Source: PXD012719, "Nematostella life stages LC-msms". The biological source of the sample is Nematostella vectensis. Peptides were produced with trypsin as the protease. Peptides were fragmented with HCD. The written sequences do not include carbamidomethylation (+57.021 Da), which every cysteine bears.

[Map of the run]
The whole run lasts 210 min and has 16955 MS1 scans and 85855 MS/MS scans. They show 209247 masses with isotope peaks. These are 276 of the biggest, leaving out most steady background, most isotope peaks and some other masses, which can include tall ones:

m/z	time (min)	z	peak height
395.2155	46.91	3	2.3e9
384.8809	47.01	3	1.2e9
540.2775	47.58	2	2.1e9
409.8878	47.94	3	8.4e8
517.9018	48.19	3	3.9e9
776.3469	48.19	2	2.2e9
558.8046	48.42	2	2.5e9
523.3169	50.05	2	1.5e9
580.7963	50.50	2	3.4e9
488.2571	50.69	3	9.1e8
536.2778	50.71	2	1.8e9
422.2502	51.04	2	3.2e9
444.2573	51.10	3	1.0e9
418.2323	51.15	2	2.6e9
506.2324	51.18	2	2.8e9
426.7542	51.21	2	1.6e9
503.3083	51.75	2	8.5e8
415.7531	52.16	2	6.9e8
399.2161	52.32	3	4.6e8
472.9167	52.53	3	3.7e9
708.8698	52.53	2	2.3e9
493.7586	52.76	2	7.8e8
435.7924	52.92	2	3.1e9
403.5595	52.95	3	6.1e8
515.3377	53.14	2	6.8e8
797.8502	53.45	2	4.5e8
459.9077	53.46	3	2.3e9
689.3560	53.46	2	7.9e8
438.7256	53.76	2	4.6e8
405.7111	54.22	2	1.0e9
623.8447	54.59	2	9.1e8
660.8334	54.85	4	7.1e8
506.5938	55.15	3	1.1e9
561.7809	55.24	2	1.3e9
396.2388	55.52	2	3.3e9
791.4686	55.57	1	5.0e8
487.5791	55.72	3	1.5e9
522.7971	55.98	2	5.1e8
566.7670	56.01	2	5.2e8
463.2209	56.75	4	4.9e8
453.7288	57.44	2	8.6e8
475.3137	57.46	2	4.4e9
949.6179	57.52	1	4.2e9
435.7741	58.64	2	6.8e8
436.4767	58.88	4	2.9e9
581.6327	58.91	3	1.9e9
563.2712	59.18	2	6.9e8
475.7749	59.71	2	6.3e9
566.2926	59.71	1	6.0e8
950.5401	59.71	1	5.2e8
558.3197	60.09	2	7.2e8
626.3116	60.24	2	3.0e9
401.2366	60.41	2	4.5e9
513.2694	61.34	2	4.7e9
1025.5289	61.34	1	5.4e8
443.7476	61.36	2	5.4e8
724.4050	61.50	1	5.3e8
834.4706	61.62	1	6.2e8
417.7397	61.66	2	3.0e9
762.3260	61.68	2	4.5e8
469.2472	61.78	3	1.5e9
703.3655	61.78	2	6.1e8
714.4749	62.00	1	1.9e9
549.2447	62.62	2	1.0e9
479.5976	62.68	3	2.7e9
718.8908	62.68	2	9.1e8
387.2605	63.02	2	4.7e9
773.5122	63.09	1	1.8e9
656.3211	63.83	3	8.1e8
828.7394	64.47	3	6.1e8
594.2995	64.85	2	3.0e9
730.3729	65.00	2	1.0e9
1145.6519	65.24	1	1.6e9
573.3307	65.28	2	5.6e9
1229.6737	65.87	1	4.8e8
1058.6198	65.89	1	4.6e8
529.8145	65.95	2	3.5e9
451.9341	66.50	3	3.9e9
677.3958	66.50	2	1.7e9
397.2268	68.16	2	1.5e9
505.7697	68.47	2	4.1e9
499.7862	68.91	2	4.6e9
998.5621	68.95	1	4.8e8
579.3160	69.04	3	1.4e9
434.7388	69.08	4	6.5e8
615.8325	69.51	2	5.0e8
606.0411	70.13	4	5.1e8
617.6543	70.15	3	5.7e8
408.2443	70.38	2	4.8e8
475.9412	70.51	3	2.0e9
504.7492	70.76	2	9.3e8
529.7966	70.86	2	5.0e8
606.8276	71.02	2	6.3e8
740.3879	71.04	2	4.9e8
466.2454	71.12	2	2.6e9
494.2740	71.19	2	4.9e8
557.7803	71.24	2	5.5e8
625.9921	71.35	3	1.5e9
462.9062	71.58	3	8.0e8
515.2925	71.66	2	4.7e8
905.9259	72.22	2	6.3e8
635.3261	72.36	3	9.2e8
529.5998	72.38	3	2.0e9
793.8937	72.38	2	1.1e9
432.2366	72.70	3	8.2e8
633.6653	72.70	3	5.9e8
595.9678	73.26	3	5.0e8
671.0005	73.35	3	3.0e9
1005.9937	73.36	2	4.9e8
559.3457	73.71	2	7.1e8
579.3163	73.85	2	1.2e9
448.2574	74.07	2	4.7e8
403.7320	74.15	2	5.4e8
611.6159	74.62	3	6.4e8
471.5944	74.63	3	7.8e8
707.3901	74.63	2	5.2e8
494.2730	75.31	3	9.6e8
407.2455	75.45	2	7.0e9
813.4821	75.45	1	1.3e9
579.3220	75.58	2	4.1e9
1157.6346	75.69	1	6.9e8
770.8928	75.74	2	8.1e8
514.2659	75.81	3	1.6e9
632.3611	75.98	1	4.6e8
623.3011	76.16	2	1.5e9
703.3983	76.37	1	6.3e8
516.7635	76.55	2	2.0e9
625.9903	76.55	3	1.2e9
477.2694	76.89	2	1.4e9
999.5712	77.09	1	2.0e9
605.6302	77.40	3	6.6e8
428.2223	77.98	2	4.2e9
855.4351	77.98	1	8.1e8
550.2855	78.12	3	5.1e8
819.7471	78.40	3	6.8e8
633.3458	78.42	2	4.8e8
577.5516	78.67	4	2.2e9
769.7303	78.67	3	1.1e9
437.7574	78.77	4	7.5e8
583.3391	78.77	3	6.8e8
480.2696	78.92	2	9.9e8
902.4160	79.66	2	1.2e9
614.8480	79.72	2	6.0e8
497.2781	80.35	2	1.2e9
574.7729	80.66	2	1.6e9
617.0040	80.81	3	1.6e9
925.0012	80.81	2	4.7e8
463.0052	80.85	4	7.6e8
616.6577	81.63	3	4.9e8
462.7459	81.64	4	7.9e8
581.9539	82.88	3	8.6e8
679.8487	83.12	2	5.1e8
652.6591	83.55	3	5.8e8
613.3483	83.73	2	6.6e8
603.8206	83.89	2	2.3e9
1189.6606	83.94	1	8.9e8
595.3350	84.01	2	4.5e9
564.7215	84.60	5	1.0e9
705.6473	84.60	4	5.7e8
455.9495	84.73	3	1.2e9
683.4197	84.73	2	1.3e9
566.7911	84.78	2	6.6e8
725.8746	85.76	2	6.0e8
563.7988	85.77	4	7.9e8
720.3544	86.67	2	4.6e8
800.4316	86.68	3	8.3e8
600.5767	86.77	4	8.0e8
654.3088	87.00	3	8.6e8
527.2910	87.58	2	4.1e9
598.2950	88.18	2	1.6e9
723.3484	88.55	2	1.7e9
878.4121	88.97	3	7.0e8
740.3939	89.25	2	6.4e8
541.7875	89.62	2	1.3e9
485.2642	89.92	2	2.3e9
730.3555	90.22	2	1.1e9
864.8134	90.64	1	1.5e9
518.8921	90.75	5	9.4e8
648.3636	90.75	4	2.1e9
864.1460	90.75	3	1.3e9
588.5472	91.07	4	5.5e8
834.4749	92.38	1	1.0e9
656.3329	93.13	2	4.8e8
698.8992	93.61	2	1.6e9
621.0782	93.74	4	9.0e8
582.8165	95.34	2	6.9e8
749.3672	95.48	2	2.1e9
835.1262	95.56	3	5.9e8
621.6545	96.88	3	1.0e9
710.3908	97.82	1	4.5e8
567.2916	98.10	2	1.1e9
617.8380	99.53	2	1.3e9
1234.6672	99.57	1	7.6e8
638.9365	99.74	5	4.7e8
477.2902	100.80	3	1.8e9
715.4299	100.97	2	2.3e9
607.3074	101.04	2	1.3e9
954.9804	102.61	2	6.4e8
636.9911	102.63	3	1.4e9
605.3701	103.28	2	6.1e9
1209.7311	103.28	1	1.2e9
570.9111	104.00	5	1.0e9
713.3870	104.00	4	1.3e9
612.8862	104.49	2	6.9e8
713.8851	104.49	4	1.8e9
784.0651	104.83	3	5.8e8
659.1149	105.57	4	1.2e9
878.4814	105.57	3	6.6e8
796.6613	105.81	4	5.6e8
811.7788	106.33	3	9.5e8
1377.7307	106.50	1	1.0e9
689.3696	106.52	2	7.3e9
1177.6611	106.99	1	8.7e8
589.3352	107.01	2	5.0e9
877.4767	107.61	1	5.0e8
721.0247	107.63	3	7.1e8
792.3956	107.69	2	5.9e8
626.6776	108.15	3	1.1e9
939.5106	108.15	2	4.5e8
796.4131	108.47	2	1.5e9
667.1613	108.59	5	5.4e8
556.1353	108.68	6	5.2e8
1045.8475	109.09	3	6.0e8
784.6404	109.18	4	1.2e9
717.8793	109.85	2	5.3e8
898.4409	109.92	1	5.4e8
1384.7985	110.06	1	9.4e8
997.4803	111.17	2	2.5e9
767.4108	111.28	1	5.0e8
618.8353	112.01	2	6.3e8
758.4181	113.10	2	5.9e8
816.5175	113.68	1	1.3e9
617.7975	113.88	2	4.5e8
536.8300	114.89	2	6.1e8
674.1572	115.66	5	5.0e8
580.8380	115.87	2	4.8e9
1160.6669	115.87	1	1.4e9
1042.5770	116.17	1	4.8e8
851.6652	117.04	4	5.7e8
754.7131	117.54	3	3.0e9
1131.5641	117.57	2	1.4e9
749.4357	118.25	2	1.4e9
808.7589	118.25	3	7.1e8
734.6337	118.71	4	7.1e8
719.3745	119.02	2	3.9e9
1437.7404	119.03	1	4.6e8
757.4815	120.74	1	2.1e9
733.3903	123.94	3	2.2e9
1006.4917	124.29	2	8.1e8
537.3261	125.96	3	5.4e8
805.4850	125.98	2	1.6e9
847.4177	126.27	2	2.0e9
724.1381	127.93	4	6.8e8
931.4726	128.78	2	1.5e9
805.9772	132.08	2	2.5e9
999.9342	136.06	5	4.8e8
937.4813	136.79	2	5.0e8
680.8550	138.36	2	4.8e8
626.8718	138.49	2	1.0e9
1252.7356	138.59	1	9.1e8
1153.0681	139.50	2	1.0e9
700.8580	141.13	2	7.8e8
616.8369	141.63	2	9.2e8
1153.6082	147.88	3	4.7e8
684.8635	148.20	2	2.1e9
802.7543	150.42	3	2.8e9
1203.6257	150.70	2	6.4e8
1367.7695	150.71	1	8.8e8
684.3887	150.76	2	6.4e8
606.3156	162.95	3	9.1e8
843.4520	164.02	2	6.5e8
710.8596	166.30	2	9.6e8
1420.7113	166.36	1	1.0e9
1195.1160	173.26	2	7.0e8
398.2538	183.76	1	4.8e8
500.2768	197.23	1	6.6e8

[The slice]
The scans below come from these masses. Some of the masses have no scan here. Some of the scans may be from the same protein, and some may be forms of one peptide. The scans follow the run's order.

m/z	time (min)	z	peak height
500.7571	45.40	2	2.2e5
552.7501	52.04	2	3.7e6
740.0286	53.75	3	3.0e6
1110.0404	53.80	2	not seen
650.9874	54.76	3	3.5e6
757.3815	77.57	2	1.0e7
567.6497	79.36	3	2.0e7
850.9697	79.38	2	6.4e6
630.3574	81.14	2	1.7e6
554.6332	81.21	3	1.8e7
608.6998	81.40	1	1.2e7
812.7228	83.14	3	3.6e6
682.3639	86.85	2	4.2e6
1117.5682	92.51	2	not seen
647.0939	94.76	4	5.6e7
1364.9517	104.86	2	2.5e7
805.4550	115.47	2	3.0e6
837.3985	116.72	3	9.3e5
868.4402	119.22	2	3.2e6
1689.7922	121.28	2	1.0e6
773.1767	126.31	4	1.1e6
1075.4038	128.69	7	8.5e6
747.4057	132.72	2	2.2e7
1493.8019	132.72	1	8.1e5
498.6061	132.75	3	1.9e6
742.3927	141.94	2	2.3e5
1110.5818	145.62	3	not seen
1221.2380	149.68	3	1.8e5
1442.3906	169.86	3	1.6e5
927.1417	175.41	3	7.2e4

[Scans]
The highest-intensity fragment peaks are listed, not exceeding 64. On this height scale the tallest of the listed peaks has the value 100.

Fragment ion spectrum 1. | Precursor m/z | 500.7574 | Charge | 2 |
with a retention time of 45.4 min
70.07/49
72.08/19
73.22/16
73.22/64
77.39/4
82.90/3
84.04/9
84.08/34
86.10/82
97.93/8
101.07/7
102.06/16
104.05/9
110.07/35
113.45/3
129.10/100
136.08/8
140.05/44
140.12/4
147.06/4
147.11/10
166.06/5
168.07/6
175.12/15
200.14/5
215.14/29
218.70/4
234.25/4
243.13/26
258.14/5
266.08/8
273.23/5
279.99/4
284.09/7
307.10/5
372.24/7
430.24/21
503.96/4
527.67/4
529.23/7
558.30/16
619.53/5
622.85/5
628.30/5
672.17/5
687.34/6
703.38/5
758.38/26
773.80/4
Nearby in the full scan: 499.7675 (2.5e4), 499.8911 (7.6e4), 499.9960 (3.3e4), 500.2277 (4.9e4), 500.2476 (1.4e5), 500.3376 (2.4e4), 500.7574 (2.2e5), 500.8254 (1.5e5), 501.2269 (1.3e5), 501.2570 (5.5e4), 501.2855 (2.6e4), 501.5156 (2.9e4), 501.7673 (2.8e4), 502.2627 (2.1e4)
Assignments:
ion	m/z
y1 +R	175.12
y4 +PAS	430.24
y5 +Q	558.30
y6 +E	687.34
y7 +A	758.38
b2 +IE	243.13
a2	215.14
immonium P	70.07
immonium E-H2O	84.04
immonium L/I	86.10
immonium Q	101.07
immonium E	102.06
Likeliest peptide: IEAEQPASR
P(correct): 99%
Protein: Phosphoribosylformylglycinamidine synthase (NEMVEDRAFT_v1g79992, A7RFF5)

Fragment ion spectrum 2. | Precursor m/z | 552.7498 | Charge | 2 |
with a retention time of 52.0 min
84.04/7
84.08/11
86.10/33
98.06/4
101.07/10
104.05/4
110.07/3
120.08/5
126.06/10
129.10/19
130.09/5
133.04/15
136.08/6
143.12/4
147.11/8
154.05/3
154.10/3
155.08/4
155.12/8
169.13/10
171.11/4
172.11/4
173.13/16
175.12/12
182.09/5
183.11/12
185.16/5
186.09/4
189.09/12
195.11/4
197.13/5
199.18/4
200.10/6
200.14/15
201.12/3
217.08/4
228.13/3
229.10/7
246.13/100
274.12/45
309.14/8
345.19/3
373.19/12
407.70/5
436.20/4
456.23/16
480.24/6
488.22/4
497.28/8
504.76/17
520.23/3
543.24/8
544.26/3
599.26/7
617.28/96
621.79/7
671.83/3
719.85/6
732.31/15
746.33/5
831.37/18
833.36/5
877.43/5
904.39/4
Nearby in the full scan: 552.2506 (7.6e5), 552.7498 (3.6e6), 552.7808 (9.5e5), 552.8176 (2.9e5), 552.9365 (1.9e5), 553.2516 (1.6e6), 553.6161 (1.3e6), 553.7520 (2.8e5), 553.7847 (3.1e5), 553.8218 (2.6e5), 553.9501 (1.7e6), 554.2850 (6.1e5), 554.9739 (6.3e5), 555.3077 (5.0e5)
Assignments:
ion	m/z
y1 +R	175.12
y5	520.23
y6 +P	617.28
y6++	309.14
y7 +D	732.31
y8 +V	831.37
b2 +CL	274.12
b3 +V	373.19
b4 +D	488.22
a1	133.04
a2	246.13
a3	345.19
internal-PG	155.08
immonium L/I	86.10
Likeliest peptide: CLVDPGCGAR
P(correct): 99%
Protein: Phosphoribosylformylglycinamidine synthase (NEMVEDRAFT_v1g79992, A7RFF5)

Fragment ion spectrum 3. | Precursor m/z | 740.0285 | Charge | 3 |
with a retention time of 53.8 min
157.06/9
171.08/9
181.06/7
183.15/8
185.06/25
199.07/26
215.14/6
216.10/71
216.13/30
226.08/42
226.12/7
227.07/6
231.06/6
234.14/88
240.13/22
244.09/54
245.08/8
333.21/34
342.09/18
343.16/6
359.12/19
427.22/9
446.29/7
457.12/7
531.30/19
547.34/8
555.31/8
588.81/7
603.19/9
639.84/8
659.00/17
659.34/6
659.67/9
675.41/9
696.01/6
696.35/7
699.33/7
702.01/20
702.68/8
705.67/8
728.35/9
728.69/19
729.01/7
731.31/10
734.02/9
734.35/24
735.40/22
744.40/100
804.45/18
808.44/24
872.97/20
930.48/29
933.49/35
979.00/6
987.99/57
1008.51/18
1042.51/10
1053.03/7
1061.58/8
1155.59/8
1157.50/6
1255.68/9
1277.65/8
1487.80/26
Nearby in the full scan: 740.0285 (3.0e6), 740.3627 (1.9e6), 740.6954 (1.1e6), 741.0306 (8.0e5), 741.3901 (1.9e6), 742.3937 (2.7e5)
Assignments:
ion	m/z
y2 +SK	234.14
y3 +V	333.21
y4 +L	446.29
y5 +T	547.34
y6 +Q	675.41
y7 +E	804.45
y8 +E	933.49
y9 +K	1061.58
y9++	531.30
y10++ +D	588.81
y11 +T	1277.65
y13 +PL	1487.80
y13++	744.40
y14++ +K	808.44
y15++ +E	872.97
y16++ +D	930.48
y17++ +D	987.99
y17+++	659.00
y18+++ +E	702.01
b2 +NE	244.09
b3 +D	359.12
b5 +DE	603.19
b10	1157.50
y2-H2O	216.13
y4-NH3++	215.14
y13-H2O++	735.40
y17-H2O++	979.00
b2-H2O	226.08
b2-NH3	227.07
b3-NH3	342.09
b4-NH3	457.12
a2	216.10
precursor-H2O+++	734.02
precursor-NH3+++	734.35
internal-DD	231.06
internal-ED	245.08
internal-PLTD	427.22
internal-PLTDK	555.31
Likeliest peptide: NEDDEKPLTDKEEQTLVSK
P(correct): 99%
Protein: Phosphoribosylformylglycinamidine synthase (NEMVEDRAFT_v1g79992, A7RFF5)

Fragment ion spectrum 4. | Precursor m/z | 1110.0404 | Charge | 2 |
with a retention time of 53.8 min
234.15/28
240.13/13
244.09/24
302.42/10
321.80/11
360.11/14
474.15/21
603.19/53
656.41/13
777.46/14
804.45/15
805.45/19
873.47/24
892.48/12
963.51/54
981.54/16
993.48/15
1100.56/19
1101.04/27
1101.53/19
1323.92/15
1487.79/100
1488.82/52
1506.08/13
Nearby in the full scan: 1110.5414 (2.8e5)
Assignments:
ion	m/z
y2 +SK	234.15
y7	804.45
y13	1487.79
b2 +NE	244.09
b4 +DD	474.15
b5 +E	603.19
precursor-NH3++	1101.04
internal-EDD	360.11
y7 13C	805.45
Likeliest peptide: NEDDEKPLTDKEEQTLVSK picked at isotope +1
P(correct): 90%
Protein: Phosphoribosylformylglycinamidine synthase (NEMVEDRAFT_v1g79992, A7RFF5)

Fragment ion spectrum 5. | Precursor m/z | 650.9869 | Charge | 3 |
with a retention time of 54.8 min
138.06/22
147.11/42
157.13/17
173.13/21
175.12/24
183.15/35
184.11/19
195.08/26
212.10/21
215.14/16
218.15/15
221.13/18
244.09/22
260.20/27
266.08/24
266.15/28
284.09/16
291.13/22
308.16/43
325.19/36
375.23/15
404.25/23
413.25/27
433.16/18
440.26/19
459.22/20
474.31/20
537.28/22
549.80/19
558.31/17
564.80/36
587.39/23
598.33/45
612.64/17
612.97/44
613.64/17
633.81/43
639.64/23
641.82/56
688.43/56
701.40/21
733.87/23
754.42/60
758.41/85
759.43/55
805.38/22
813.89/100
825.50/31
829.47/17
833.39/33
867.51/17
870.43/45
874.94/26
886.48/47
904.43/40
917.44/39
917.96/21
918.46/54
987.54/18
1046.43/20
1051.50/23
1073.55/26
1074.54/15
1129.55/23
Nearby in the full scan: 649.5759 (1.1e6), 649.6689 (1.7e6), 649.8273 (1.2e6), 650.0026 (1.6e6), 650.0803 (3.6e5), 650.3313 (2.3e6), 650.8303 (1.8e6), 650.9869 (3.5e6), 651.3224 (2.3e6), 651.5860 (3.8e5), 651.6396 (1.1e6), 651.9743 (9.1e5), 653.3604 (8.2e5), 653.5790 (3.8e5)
Assignments:
ion	m/z
y1 +K	147.11
y2 +L	260.20
y7	701.40
y8 +G	758.41
y10 +GA	886.48
y12 +DQ	1129.55
y13++ +H	633.81
y15++ +SI	733.87
y16++ +C	813.89
y17++ +I	870.43
y18+++ +P	612.97
b2 +NP	212.10
b3 +I	325.19
b2-NH3	195.08
b3-NH3	308.16
a2	184.11
Likeliest peptide: NPICSIHDQGAGGNGNVLK
P(correct): 99%
Protein: Phosphoribosylformylglycinamidine synthase (NEMVEDRAFT_v1g79992, A7RFF5)

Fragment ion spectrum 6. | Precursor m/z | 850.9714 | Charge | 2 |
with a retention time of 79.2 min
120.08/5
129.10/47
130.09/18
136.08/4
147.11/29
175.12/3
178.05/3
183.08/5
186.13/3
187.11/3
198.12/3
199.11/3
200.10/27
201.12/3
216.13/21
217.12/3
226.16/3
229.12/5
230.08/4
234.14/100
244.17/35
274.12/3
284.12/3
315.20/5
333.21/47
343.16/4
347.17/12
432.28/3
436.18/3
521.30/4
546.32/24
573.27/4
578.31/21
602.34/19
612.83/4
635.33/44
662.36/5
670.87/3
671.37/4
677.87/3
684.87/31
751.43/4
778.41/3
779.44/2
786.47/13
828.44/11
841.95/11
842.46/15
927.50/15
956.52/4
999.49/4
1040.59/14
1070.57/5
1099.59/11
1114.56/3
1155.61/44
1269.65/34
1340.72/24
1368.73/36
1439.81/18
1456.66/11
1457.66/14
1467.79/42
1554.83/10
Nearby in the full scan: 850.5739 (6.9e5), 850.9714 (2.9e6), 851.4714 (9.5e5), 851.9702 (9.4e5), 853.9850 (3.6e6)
Assignments:
ion	m/z
y1 +K	147.11
y2 +S	234.14
y3 +V	333.21
y4 +V	432.28
y5 +N	546.32
y10	1099.59
y13++ +FVR	751.43
b2 +AQ	200.10
b3 +F	347.17
b5 +VR	602.34
b7 +PE	828.44
b8 +V	927.50
b9 +L	1040.59
b10 +D	1155.61
b10++	578.31
b11++ +N	635.33
b12 +V	1368.73
b12++	684.87
b13 +V	1467.79
b14 +S	1554.83
y1-H2O	129.10
y1-NH3	130.09
y2-H2O	216.13
y2-NH3	217.12
y3-H2O	315.20
b2-NH3	183.08
a12	1340.72
a13	1439.81
precursor-NH3++	842.46
internal-VS	187.11
internal-EV-CO	201.12
internal-EV	229.12
internal-DN	230.08
internal-LDN	343.16
immonium F	120.08
Likeliest peptide: AQFVRPEVLDNVVSK
P(correct): 99%
Protein: Phosphoribosylformylglycinamidine synthase (NEMVEDRAFT_v1g79992, A7RFF5)

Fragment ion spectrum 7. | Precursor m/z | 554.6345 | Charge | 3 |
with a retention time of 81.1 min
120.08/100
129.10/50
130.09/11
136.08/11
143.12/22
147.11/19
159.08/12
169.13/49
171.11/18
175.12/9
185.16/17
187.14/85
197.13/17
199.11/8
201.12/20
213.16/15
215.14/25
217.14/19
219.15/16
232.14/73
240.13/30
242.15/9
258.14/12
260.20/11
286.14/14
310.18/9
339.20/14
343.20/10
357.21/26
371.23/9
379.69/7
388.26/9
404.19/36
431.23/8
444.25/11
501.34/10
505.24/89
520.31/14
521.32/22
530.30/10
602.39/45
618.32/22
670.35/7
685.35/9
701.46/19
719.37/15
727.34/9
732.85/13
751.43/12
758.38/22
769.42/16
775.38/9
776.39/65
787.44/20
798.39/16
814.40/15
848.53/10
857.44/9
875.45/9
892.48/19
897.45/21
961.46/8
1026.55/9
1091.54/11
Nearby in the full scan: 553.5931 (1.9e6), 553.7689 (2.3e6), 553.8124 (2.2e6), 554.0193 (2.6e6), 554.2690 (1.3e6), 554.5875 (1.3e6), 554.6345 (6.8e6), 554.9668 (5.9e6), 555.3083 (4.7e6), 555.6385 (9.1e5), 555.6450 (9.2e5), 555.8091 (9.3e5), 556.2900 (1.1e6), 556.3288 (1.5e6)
Assignments:
ion	m/z
y1 +R	175.12
y2 +G	232.14
y4 +GD	404.19
y5 +T	505.24
y6 +I	618.32
y7 +T	719.37
y8 +G	776.39
y9 +V	875.45
b2 +EK	258.14
b3 +V	357.21
b7	787.44
y8-H2O	758.38
y8-H2O++	379.69
y9-H2O	857.44
y11-H2O	1091.54
b2-H2O	240.13
b3-H2O	339.20
b7-H2O	769.42
b10-H2O	1026.55
internal-GT	159.08
internal-VP-CO	169.13
internal-TI-CO	187.14
internal-VP	197.13
internal-TI	215.14
internal-VGTI	371.23
internal-PVSF	431.23
internal-PVSFV	530.30
immonium F	120.08
Likeliest peptide: EKVPVSFVGTITGDGR
P(correct): 99%
Protein: Phosphoribosylformylglycinamidine synthase (NEMVEDRAFT_v1g79992, A7RFF5)

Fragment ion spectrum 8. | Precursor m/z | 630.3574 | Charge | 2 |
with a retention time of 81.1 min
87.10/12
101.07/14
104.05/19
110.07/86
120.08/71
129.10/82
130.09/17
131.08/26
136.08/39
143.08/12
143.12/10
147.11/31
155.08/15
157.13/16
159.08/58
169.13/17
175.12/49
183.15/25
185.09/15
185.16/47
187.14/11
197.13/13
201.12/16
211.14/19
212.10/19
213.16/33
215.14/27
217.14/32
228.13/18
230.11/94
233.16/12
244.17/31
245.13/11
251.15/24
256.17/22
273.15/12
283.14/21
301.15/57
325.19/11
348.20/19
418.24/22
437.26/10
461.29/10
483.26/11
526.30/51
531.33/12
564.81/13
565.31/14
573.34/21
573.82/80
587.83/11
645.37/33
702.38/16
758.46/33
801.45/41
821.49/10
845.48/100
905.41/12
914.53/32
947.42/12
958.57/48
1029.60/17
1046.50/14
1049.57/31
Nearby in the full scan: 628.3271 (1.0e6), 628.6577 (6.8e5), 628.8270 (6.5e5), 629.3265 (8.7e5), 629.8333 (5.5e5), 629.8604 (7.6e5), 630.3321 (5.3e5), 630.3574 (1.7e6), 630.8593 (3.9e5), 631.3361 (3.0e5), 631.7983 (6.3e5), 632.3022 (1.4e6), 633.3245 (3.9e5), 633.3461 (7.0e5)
Assignments:
ion	m/z
y1 +R	175.12
y7	821.49
y10 +GGN	1049.57
y11++ +P	573.82
b2 +LP	211.14
b4 +GG	325.19
y11-H2O++	564.81
a2	183.15
immonium Y	136.08
y11-H2O++ 13C	565.31
Likeliest peptide: LPGGNGTLLYVR
P(correct): 90%
Protein: Phosphoribosylformylglycinamidine synthase (NEMVEDRAFT_v1g79992, A7RFF5)
Likely interfering peptide: SAAALSLNITAAR, charge 2, m/z 629.86; its peaks: b2 159.08, b3 230.11, b4 301.15, y4 418.24, y5 531.33, y6 645.37, y7 758.46, y8 845.48, y9 958.57, y10 1029.60

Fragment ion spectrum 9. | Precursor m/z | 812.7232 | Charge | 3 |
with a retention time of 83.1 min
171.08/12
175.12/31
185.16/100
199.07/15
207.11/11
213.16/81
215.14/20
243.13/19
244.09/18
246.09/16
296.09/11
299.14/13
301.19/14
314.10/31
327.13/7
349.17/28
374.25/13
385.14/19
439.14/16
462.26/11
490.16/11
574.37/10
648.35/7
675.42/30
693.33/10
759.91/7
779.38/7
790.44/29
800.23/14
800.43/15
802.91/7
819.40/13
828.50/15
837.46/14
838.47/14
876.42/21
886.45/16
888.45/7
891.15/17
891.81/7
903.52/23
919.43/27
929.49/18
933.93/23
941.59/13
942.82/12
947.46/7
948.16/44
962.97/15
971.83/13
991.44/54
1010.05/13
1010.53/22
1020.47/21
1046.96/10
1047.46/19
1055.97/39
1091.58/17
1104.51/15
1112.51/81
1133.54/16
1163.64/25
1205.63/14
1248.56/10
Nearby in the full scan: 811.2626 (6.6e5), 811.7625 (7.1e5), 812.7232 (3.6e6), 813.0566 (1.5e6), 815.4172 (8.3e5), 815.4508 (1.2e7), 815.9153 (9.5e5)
Assignments:
ion	m/z
y1 +R	175.12
y3 +AK	374.25
y5 +SL	574.37
y6 +T	675.42
y7 +D	790.44
y8 +L	903.52
y10 +GM	1091.58
y11 +N	1205.63
y15++	819.40
y16++ +N	876.42
y17++ +D	933.93
y18++ +D	991.44
y19++ +E	1055.97
y20++ +L	1112.51
b2 +IV	213.16
y19-H2O++	1046.96
y19-NH3++	1047.46
a2	185.16
internal-LE-CO	215.14
internal-LE	243.13
internal-EN	244.09
Likeliest peptide: IVLEDDNSSEENGMLDTSLAKR
P(correct): 99%
Protein: Phosphoribosylformylglycinamidine synthase (NEMVEDRAFT_v1g79992, A7RFF5)
Likely interfering peptide: MNEDINEEWISDK, charge 2, m/z 811.85; its peaks: b2 246.09, y3 349.17, y4 462.26, b4 490.16, y8 1020.47

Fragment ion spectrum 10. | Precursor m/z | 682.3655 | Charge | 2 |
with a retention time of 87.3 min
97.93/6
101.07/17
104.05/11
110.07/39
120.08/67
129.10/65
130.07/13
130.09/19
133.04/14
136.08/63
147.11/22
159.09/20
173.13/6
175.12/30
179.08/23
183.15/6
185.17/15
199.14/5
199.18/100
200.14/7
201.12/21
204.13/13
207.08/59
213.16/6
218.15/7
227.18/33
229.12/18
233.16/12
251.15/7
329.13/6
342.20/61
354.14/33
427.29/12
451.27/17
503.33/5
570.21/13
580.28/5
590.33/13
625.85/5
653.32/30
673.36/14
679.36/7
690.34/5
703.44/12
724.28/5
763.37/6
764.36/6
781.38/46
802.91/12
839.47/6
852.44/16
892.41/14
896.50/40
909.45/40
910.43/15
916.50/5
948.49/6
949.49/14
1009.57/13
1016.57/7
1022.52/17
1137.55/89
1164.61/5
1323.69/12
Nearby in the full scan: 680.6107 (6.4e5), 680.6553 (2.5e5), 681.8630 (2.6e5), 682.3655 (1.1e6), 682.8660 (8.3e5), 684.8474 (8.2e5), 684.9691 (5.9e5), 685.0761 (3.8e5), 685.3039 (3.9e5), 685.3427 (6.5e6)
Assignments:
ion	m/z
y1 +R	175.12
y3 +YL	451.27
y5 +SD	653.32
y6 +Q	781.38
y7 +Q	909.45
y8 +L	1022.52
y9 +D	1137.55
b2 +II	227.18
b3 +D	342.20
y6-H2O	763.37
y6-NH3	764.36
y7-NH3	892.41
a2	199.18
precursor-H2O++	673.36
internal-ID-CO	201.12
internal-ID	229.12
immonium Q	101.07
immonium Y	136.08
Likeliest peptide: IIDLQQSDYLR
P(correct): 99%
Protein: Dynein axonemal heavy chain 2 (NEMVEDRAFT_v1g173194, A7SQG6)

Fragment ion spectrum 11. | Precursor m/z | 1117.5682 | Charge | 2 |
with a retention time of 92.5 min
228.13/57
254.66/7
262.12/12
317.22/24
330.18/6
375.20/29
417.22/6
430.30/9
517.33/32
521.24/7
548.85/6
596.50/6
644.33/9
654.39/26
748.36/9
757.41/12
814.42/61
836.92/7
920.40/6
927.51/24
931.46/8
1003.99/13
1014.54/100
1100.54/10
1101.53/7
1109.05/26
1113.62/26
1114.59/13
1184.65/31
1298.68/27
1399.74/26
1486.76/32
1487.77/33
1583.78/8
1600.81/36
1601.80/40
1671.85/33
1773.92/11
Assignments:
ion	m/z
y3 +GLK	317.22
y4 +L	430.30
y5 +S	517.33
y6 +H	654.39
y7 +C	814.42
y8 +I	927.51
y9 +S	1014.54
y10 +V	1113.62
y11 +A	1184.65
y12 +N	1298.68
y13 +T	1399.74
y14 +S	1486.76
y15 +N	1600.81
y16 +A	1671.85
y19++ +FST	1003.99
b2 +LN	228.13
b3 +F	375.20
b7	748.36
y15-NH3	1583.78
precursor-NH3++	1109.05
internal-NF	262.12
y14 13C	1487.77
Likeliest peptide: LNFSTANSTNAVSICHSLGLK
P(correct): 99%
Protein: Phosphoribosylformylglycinamidine synthase (NEMVEDRAFT_v1g79992, A7RFF5)

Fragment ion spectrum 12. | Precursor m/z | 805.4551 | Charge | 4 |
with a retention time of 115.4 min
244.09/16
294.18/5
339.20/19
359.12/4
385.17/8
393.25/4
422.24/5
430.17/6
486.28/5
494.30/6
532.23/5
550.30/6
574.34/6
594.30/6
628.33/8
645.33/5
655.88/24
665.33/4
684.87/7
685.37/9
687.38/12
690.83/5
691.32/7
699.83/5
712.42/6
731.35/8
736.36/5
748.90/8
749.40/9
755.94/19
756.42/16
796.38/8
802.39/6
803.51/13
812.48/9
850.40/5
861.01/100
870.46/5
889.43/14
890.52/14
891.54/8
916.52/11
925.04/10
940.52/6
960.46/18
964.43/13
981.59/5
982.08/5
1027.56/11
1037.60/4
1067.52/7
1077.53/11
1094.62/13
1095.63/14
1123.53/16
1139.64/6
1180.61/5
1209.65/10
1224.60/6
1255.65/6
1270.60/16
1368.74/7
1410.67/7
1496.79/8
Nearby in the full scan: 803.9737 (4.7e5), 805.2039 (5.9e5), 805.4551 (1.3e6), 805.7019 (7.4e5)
Assignments:
ion	m/z
y12++	655.88
y13++ +L	712.42
y14++ +S	755.94
y15++ +L	812.48
y16++ +P	861.01
y16+++	574.34
y17++ +Q	925.04
y18++ +L	981.59
y20++ +PM	1095.63
b8	940.52
b9 +S	1027.56
b11 +PM	1255.65
b11++	628.33
b12 +L	1368.74
b12++	684.87
b13 +Q	1496.79
b13++	748.90
y17-NH3++	916.52
internal-LQP	339.20
b12++ 13C	685.37
b13++ 13C	749.40
Likeliest peptide: KVFTLDHVSPMLQPLSLPQGLTVAEALRR picked at isotope +2
P(correct): 90%
Protein: Phosphoribosylformylglycinamidine synthase (NEMVEDRAFT_v1g79992, A7RFF5)

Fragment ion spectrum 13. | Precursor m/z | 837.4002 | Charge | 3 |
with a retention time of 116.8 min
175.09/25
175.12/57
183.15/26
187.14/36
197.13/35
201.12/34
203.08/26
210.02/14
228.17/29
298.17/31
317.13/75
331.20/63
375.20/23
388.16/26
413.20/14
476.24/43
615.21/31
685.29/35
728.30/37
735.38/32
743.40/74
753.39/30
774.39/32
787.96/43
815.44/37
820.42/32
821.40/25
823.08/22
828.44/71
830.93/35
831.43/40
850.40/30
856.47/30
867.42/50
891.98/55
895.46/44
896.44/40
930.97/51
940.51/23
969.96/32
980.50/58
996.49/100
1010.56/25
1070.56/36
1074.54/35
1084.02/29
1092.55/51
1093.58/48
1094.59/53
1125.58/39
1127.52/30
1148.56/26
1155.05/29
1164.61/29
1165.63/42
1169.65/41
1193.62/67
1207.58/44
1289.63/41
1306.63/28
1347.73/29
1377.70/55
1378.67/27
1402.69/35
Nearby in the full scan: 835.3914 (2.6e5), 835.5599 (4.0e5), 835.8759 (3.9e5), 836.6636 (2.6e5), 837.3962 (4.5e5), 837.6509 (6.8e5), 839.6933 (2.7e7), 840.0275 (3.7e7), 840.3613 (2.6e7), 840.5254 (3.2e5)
Assignments:
ion	m/z
y1 +R	175.12
y7	735.38
y8 +D	850.40
y11 +GGK	1092.55
y12 +D	1207.58
y13 +V	1306.63
y16++ +GIA	774.39
y17++ +L	830.93
y18++ +E	895.46
y19++ +A	930.97
y20++ +M	996.49
y22++ +GV	1074.54
b2 +AM	203.08
a2	175.09
internal-CGV	317.13
Likeliest peptide: AMCGVMAELGIAVDGGKDSLSMAAR
P(correct): 99%
Protein: Phosphoribosylformylglycinamidine synthase (NEMVEDRAFT_v1g79992, A7RFF5)

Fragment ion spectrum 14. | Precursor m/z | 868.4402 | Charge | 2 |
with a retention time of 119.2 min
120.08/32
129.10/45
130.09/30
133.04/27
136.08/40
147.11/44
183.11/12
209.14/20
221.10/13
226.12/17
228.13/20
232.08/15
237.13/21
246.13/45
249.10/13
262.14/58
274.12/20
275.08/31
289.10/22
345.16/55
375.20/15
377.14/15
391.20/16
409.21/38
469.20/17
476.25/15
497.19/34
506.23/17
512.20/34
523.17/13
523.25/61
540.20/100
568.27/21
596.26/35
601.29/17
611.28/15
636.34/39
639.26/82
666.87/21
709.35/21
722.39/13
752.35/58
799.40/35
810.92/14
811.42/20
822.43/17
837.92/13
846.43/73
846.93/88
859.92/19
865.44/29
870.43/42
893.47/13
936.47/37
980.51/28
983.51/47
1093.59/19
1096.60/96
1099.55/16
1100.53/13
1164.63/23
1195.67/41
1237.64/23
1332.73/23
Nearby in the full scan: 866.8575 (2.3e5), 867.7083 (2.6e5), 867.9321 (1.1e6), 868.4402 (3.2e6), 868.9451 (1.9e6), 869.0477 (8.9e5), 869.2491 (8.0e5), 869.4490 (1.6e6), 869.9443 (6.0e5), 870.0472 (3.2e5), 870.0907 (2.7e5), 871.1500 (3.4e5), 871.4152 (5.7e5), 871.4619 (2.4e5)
Assignments: nothing assigned
Likeliest peptide: unknown

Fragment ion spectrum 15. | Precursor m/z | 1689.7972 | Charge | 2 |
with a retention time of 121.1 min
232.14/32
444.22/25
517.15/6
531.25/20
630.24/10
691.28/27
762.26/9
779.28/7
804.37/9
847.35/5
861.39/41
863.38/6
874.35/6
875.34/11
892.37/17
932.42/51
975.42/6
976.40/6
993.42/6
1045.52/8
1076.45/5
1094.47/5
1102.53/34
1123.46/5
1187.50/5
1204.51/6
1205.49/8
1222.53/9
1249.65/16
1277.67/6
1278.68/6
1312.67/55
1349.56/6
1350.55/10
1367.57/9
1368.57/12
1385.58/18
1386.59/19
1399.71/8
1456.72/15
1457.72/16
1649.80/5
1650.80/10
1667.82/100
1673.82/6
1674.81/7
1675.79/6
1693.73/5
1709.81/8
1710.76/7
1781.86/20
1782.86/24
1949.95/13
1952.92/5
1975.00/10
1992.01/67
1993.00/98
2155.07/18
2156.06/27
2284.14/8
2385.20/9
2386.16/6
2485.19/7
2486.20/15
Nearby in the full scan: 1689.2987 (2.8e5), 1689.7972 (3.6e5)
Assignments:
ion	m/z
y2 +GR	232.14
y4 +PD	444.22
y5 +S	531.25
y6 +C	691.28
y7 +L	804.37
y8 +G	861.39
y9 +A	932.42
y10 +I	1045.52
y11 +G	1102.53
y13 +PL	1312.67
y14 +S	1399.71
y15 +G	1456.72
y17 +PN	1667.82
y18 +N	1781.86
y20 +PL	1992.01
y21 +Y	2155.07
y24 +TTQ	2485.19
b7	779.28
b8 +I	892.37
b9 +T	993.42
b10 +T	1094.47
b11 +Q	1222.53
b12 +Y	1385.58
y17-H2O	1649.80
y17-NH3	1650.80
b7-NH3	762.26
b8-H2O	874.35
b8-NH3	875.34
b9-H2O	975.42
b9-NH3	976.40
b10-H2O	1076.45
b11-H2O	1204.51
b11-NH3	1205.49
b12-H2O	1367.57
b12-NH3	1368.57
b12 13C	1386.59
y18 13C	1782.86
y21 13C	2156.06
y24 13C	2486.20
Likeliest peptide: YVDDDGNITTQYPLNPNGSPLGIAGLCSPDGR picked at isotope +2
P(correct): 75%
Runners-up: YVDDDGNITTQYPLN[Deamidated]PNGSPLGIAGLCSPDGR picked at isotope +1 (prob. 20%)
Protein: Phosphoribosylformylglycinamidine synthase (NEMVEDRAFT_v1g79992, A7RFF5)

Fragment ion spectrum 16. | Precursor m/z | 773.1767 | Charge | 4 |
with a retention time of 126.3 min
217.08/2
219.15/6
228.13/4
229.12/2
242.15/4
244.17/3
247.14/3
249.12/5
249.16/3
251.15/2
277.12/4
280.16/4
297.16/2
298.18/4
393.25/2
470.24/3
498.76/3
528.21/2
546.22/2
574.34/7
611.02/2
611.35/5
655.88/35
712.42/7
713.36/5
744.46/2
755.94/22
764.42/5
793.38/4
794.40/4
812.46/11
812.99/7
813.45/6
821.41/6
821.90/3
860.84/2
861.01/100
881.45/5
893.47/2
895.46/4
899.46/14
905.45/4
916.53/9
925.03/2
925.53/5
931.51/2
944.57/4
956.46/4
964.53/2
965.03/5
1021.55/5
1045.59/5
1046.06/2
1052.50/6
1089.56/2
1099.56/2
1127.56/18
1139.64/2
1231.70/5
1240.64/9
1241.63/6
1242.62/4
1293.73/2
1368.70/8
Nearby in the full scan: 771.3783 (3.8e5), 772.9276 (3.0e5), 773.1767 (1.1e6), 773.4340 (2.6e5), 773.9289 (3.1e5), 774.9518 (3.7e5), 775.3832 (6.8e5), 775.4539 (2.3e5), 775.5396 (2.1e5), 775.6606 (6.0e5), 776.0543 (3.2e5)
Assignments:
ion	m/z
y12++	655.88
y13++ +L	712.42
y14++ +S	755.94
y16++ +PL	861.01
y16+++	574.34
y17++ +Q[Deamidated]	925.53
y21++	1139.64
b2 +VF	247.14
b6	713.36
b8 +VS	899.46
b9++ +P	498.76
b10 +M	1127.56
b11 +L	1240.64
y12-NH3	1293.73
y17-H2O++	916.53
b8-H2O	881.45
a2	219.15
a10	1099.56
internal-LD	229.12
internal-FT	249.12
internal-PLS-H2O	280.16
internal-PLS	298.18
Likeliest peptide: VFTLDHVSPMLQ[Deamidated]PLSLPQGLTVAEALRR
P(correct): 45%
Runners-up: VFTLDHVSPMLQPLSLPQGLTVAEALRR picked at isotope +1 (prob. 40%)
Protein: Phosphoribosylformylglycinamidine synthase (NEMVEDRAFT_v1g79992, A7RFF5)

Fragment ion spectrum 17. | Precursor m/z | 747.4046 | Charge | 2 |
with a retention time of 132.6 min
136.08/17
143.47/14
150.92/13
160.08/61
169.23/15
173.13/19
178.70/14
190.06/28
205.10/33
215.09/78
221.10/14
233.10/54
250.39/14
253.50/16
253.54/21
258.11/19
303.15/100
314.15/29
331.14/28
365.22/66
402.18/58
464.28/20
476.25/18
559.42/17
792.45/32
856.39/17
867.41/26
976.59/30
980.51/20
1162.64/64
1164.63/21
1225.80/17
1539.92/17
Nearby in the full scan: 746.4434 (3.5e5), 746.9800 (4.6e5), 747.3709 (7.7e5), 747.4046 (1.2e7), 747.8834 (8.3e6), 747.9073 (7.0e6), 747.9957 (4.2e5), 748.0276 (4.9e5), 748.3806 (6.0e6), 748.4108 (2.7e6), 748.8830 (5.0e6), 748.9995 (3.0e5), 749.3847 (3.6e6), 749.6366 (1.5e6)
Assignments:
ion	m/z
y3 +FAK	365.22
y4 +V	464.28
y7 +TNL	792.45
y9 +AL	976.59
y11 +GE	1162.64
b2 +MT	233.10
b2-H2O	215.09
b3-H2O	314.15
a2	205.10
internal-GEA	258.11
Likeliest peptide: MTVGEALTNLVFAK
P(correct): 90%
Protein: Phosphoribosylformylglycinamidine synthase (NEMVEDRAFT_v1g79992, A7RFF5)

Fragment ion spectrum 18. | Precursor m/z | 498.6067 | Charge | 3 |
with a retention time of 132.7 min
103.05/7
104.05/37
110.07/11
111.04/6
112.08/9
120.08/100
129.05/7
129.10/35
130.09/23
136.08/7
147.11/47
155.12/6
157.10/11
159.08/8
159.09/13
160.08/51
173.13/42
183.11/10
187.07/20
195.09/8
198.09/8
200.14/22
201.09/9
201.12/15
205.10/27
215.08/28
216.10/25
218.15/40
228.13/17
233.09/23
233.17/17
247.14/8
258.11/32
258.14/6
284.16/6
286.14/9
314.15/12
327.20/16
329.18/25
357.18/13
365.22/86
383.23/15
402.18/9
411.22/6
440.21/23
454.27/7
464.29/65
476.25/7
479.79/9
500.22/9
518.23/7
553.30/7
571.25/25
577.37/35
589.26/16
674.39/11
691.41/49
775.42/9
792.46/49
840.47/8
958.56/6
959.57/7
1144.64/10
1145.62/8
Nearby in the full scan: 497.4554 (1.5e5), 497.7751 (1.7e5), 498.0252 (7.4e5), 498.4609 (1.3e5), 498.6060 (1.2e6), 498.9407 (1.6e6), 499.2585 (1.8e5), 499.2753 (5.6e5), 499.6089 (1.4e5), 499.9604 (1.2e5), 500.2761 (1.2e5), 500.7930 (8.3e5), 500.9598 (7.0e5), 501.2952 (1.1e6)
The same neutral mass as scan 17, at another charge and at about the same time. The peaks in common include scan 17's b2, y3, y4 and y7.
Assignments:
ion	m/z
y1 +K	147.11
y2 +A	218.15
y3 +F	365.22
y3++	183.11
y4 +V	464.29
y5 +L	577.37
y6 +N	691.41
y7 +T	792.46
b2 +MT	233.09
b5 +VGE	518.23
b6 +A	589.26
y1-H2O	129.10
y1-NH3	130.09
y2-H2O	200.14
y2-NH3	201.12
y6-NH3	674.39
y9-H2O++	479.79
y11-H2O	1144.64
y11-NH3	1145.62
b2-H2O	215.08
b3-H2O	314.15
b5-H2O	500.22
b6-H2O	571.25
a2	205.10
internal-VG	157.10
internal-GE-CO	159.08
internal-GE	187.07
internal-TN-H2O	198.09
internal-EA	201.09
internal-TN	216.10
internal-NL	228.13
internal-VF	247.14
internal-GEA	258.11
internal-TVG	258.14
internal-VGE	286.14
internal-NLV	327.20
internal-LTN	329.18
internal-VGEA	357.18
immonium M	104.05
immonium F	120.08
Likeliest peptide: MTVGEALTNLVFAK
P(correct): 99%
Protein: Phosphoribosylformylglycinamidine synthase (NEMVEDRAFT_v1g79992, A7RFF5)

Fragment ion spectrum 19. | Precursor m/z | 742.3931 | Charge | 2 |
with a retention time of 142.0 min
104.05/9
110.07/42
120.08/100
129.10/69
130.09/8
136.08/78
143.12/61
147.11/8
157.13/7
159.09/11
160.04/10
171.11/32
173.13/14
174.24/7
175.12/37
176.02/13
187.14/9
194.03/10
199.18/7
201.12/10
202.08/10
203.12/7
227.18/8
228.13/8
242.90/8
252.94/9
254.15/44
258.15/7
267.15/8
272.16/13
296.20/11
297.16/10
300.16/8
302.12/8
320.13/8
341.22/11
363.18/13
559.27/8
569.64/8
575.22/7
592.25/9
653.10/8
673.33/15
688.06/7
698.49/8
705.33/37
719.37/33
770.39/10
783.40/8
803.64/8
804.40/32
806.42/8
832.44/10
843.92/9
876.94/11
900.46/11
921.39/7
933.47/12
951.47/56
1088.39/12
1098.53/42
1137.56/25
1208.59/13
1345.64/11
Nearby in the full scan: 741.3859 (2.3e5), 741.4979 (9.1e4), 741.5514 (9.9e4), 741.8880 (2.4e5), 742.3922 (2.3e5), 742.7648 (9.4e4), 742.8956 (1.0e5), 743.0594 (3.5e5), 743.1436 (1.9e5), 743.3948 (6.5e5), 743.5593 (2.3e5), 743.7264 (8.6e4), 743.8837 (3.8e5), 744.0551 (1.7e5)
Assignments:
ion	m/z
y1 +R	175.12
y3 +MG	363.18
y5 +ND	592.25
y6 +L	705.33
y7 +V	804.40
y8 +F	951.47
y9 +F	1098.53
b3 +ASI	272.16
b3-H2O	254.15
immonium M	104.05
immonium F	120.08
Likeliest peptide: ASILFFVLNDMGR picked at isotope +1
P(correct): 99%
Protein: Dynein axonemal heavy chain 2 (NEMVEDRAFT_v1g173194, A7SQG6)

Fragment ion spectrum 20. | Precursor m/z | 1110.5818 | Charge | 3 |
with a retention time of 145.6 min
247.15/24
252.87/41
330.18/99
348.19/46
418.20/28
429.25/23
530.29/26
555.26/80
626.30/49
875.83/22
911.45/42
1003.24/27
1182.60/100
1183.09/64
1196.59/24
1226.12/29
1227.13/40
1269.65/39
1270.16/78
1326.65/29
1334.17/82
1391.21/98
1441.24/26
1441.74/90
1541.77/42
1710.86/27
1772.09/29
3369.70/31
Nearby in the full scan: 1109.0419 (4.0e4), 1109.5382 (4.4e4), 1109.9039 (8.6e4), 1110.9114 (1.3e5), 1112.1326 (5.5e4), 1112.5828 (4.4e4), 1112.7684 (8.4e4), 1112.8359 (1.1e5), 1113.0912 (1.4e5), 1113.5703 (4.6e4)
Assignments:
ion	m/z
y4	418.20
y5 +H	555.26
y6 +A	626.30
y8 +WV	911.45
y17	1710.86
y23++	1182.60
y24++ +S	1226.12
y25++ +S	1269.65
y26++ +E	1334.17
y28++ +TI	1441.24
b2 +FV	247.15
b3 +T	348.19
b3-H2O	330.18
b4-H2O	429.25
y28++ 13C	1441.74
Likeliest peptide: FVTVTIESSPALMLQGLEGSSLGVWVAHGEGR picked at isotope +2
P(correct): 90%
Protein: Phosphoribosylformylglycinamidine synthase (NEMVEDRAFT_v1g79992, A7RFF5)

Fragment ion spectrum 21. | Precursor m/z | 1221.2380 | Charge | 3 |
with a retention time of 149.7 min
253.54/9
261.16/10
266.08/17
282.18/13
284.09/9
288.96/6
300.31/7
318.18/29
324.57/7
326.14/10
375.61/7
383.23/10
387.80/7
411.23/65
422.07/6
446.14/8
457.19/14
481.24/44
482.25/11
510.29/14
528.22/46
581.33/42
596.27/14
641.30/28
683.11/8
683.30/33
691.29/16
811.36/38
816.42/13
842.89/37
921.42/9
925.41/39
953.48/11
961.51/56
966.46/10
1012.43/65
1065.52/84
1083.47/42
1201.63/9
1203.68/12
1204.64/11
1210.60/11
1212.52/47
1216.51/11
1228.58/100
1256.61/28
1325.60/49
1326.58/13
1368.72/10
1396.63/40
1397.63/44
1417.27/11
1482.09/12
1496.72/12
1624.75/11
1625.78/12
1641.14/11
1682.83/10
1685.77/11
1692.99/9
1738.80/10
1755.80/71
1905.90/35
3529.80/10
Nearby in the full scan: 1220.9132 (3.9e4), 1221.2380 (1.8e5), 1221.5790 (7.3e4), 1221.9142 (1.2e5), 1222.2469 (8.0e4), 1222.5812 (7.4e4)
Assignments:
ion	m/z
y2 +NK	261.16
y3 +G	318.18
y4 +Y	481.24
y5 +D	596.27
y6 +S	683.30
y8 +GA	811.36
y9 +N	925.41
y10 +S	1012.43
y11 +A	1083.47
y12 +E	1212.52
y13 +I	1325.60
y14 +A	1396.63
y16 +EV	1624.75
y19 +PAL	1905.90
y19++	953.48
b5	641.30
b8 +PDL	966.46
b9 +V	1065.52
b10 +Y	1228.58
b15	1755.80
b10-H2O	1210.60
b15-NH3	1738.80
internal-PAL	282.18
internal-PNN	326.14
internal-PALE	411.23
internal-PNNM	457.19
internal-PALEV	510.29
internal-PALEVA	581.33
y14 13C	1397.63
Likeliest peptide: LPWEDPDLVYPNNMAPALEVAIEASNGASDYGNK picked at isotope +1
P(correct): 65%
Runners-up: LPWEDPDLVYPNN[Deamidated]MAPALEVAIEASNGASDYGNK (prob. 15%); LPWEDPDLVYPN[Deamidated]NMAPALEVAIEASNGASDYGNK (prob. 15%)
Protein: Phosphoribosylformylglycinamidine synthase (NEMVEDRAFT_v1g79992, A7RFF5)

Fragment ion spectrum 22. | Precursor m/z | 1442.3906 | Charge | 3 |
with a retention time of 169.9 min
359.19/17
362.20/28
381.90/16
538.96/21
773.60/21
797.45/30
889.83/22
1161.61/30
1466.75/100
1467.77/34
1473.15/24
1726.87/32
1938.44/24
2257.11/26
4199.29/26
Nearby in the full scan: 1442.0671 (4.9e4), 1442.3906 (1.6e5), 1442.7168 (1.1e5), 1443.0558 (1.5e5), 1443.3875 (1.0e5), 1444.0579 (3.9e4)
Assignments:
ion	m/z
y3 +SQK	362.20
y10	1161.61
y13 +SAF	1466.75
y15 +FI	1726.87
b9	797.45
Likeliest peptide: LGGSALAQVYQQIGDVSPDMDNPQLFISAFNTTQELLSQK picked at isotope +1
P(correct): 55%
Runners-up: none of these (prob. 45%)
Protein: Phosphoribosylformylglycinamidine synthase (NEMVEDRAFT_v1g79992, A7RFF5), if the peptide is right

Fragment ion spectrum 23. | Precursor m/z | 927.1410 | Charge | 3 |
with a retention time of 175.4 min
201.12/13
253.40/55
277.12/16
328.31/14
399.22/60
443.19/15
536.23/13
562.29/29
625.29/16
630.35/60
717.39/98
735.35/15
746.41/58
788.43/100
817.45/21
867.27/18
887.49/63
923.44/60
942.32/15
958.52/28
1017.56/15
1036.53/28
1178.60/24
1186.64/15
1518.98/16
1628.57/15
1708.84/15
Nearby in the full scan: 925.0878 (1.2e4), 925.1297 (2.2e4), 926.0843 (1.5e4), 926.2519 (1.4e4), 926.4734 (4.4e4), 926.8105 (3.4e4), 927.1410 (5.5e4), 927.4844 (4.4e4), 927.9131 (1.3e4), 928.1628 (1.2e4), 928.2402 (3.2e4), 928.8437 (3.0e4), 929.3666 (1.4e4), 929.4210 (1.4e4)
Assignments:
ion	m/z
y6	630.35
y7 +S	717.39
y8 +A	788.43
y9 +V	887.49
y12 +DLA	1186.64
b2 +IS	201.12
internal-FE	277.12
internal-DLAV	399.22
Likeliest peptide: ISMPDMVSLLFEVEDLAVASPATVSR picked at isotope +2
P(correct): 90%
Protein: Dynein axonemal heavy chain 2 (NEMVEDRAFT_v1g173194, A7SQG6)

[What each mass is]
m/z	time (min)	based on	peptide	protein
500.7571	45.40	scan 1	IEAEQPASR	Phosphoribosylformylglycinamidine synthase (A7RFF5)
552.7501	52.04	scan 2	CLVDPGCGAR	Phosphoribosylformylglycinamidine synthase (A7RFF5)
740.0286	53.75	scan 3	NEDDEKPLTDKEEQTLVSK	Phosphoribosylformylglycinamidine synthase (A7RFF5)
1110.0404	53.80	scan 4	NEDDEKPLTDKEEQTLVSK picked at isotope +1	Phosphoribosylformylglycinamidine synthase (A7RFF5)
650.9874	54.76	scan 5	NPICSIHDQGAGGNGNVLK	Phosphoribosylformylglycinamidine synthase (A7RFF5)
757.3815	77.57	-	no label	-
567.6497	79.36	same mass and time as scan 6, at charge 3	AQFVRPEVLDNVVSK	Phosphoribosylformylglycinamidine synthase (A7RFF5)
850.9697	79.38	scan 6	AQFVRPEVLDNVVSK	Phosphoribosylformylglycinamidine synthase (A7RFF5)
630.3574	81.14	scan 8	LPGGNGTLLYVR	Phosphoribosylformylglycinamidine synthase (A7RFF5)
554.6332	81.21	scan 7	EKVPVSFVGTITGDGR	Phosphoribosylformylglycinamidine synthase (A7RFF5)
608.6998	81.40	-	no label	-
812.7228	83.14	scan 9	IVLEDDNSSEENGMLDTSLAKR	Phosphoribosylformylglycinamidine synthase (A7RFF5)
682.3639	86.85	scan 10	IIDLQQSDYLR	Dynein axonemal heavy chain 2 (A7SQG6)
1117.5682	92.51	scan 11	LNFSTANSTNAVSICHSLGLK	Phosphoribosylformylglycinamidine synthase (A7RFF5)
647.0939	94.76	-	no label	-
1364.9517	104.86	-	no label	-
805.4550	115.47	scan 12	KVFTLDHVSPMLQPLSLPQGLTVAEALRR picked at isotope +2	Phosphoribosylformylglycinamidine synthase (A7RFF5)
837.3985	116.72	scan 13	AMCGVMAELGIAVDGGKDSLSMAAR	Phosphoribosylformylglycinamidine synthase (A7RFF5)
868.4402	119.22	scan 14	no label	-
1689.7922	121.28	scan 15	YVDDDGNITTQYPLNPNGSPLGIAGLCSPDGR picked at isotope +2 (uncertain)	Phosphoribosylformylglycinamidine synthase (A7RFF5)
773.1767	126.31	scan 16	VFTLDHVSPMLQ[Deamidated]PLSLPQGLTVAEALRR (uncertain)	Phosphoribosylformylglycinamidine synthase (A7RFF5)
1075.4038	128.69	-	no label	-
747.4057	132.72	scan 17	MTVGEALTNLVFAK	Phosphoribosylformylglycinamidine synthase (A7RFF5)
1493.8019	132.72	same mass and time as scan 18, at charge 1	MTVGEALTNLVFAK	Phosphoribosylformylglycinamidine synthase (A7RFF5)
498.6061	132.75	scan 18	MTVGEALTNLVFAK	Phosphoribosylformylglycinamidine synthase (A7RFF5)
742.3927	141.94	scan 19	ASILFFVLNDMGR picked at isotope +1	Dynein axonemal heavy chain 2 (A7SQG6)
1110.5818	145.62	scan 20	FVTVTIESSPALMLQGLEGSSLGVWVAHGEGR picked at isotope +2	Phosphoribosylformylglycinamidine synthase (A7RFF5)
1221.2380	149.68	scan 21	LPWEDPDLVYPNNMAPALEVAIEASNGASDYGNK picked at isotope +1 (uncertain)	Phosphoribosylformylglycinamidine synthase (A7RFF5)
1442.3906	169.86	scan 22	LGGSALAQVYQQIGDVSPDMDNPQLFISAFNTTQELLSQK picked at isotope +1 (uncertain)	Phosphoribosylformylglycinamidine synthase (A7RFF5), if the peptide is right
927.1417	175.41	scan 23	ISMPDMVSLLFEVEDLAVASPATVSR picked at isotope +2	Dynein axonemal heavy chain 2 (A7SQG6)

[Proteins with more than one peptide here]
- Scans 1, 2, 3, 4, 5, 6, 7, 8, 9, 11, 12, 13, 15, 16, 17, 18, 20 and 21: 16 peptides of Phosphoribosylformylglycinamidine synthase (NEMVEDRAFT_v1g79992, A7RFF5). These scans cover residues 86-94, 104-124, 143-161, 380-413, 527-545, 600-637, 659-687, 752-775, 807-831, 864-875, 1226-1272 and 1279-1310 of its 1358 residues. Scan 22 may belong here too.
- Scans 10, 19 and 23: 3 peptides of Dynein axonemal heavy chain 2 (NEMVEDRAFT_v1g173194, A7SQG6). These scans cover residues 2016-2041, 3236-3246 and 3434-3446 of its 3955 residues.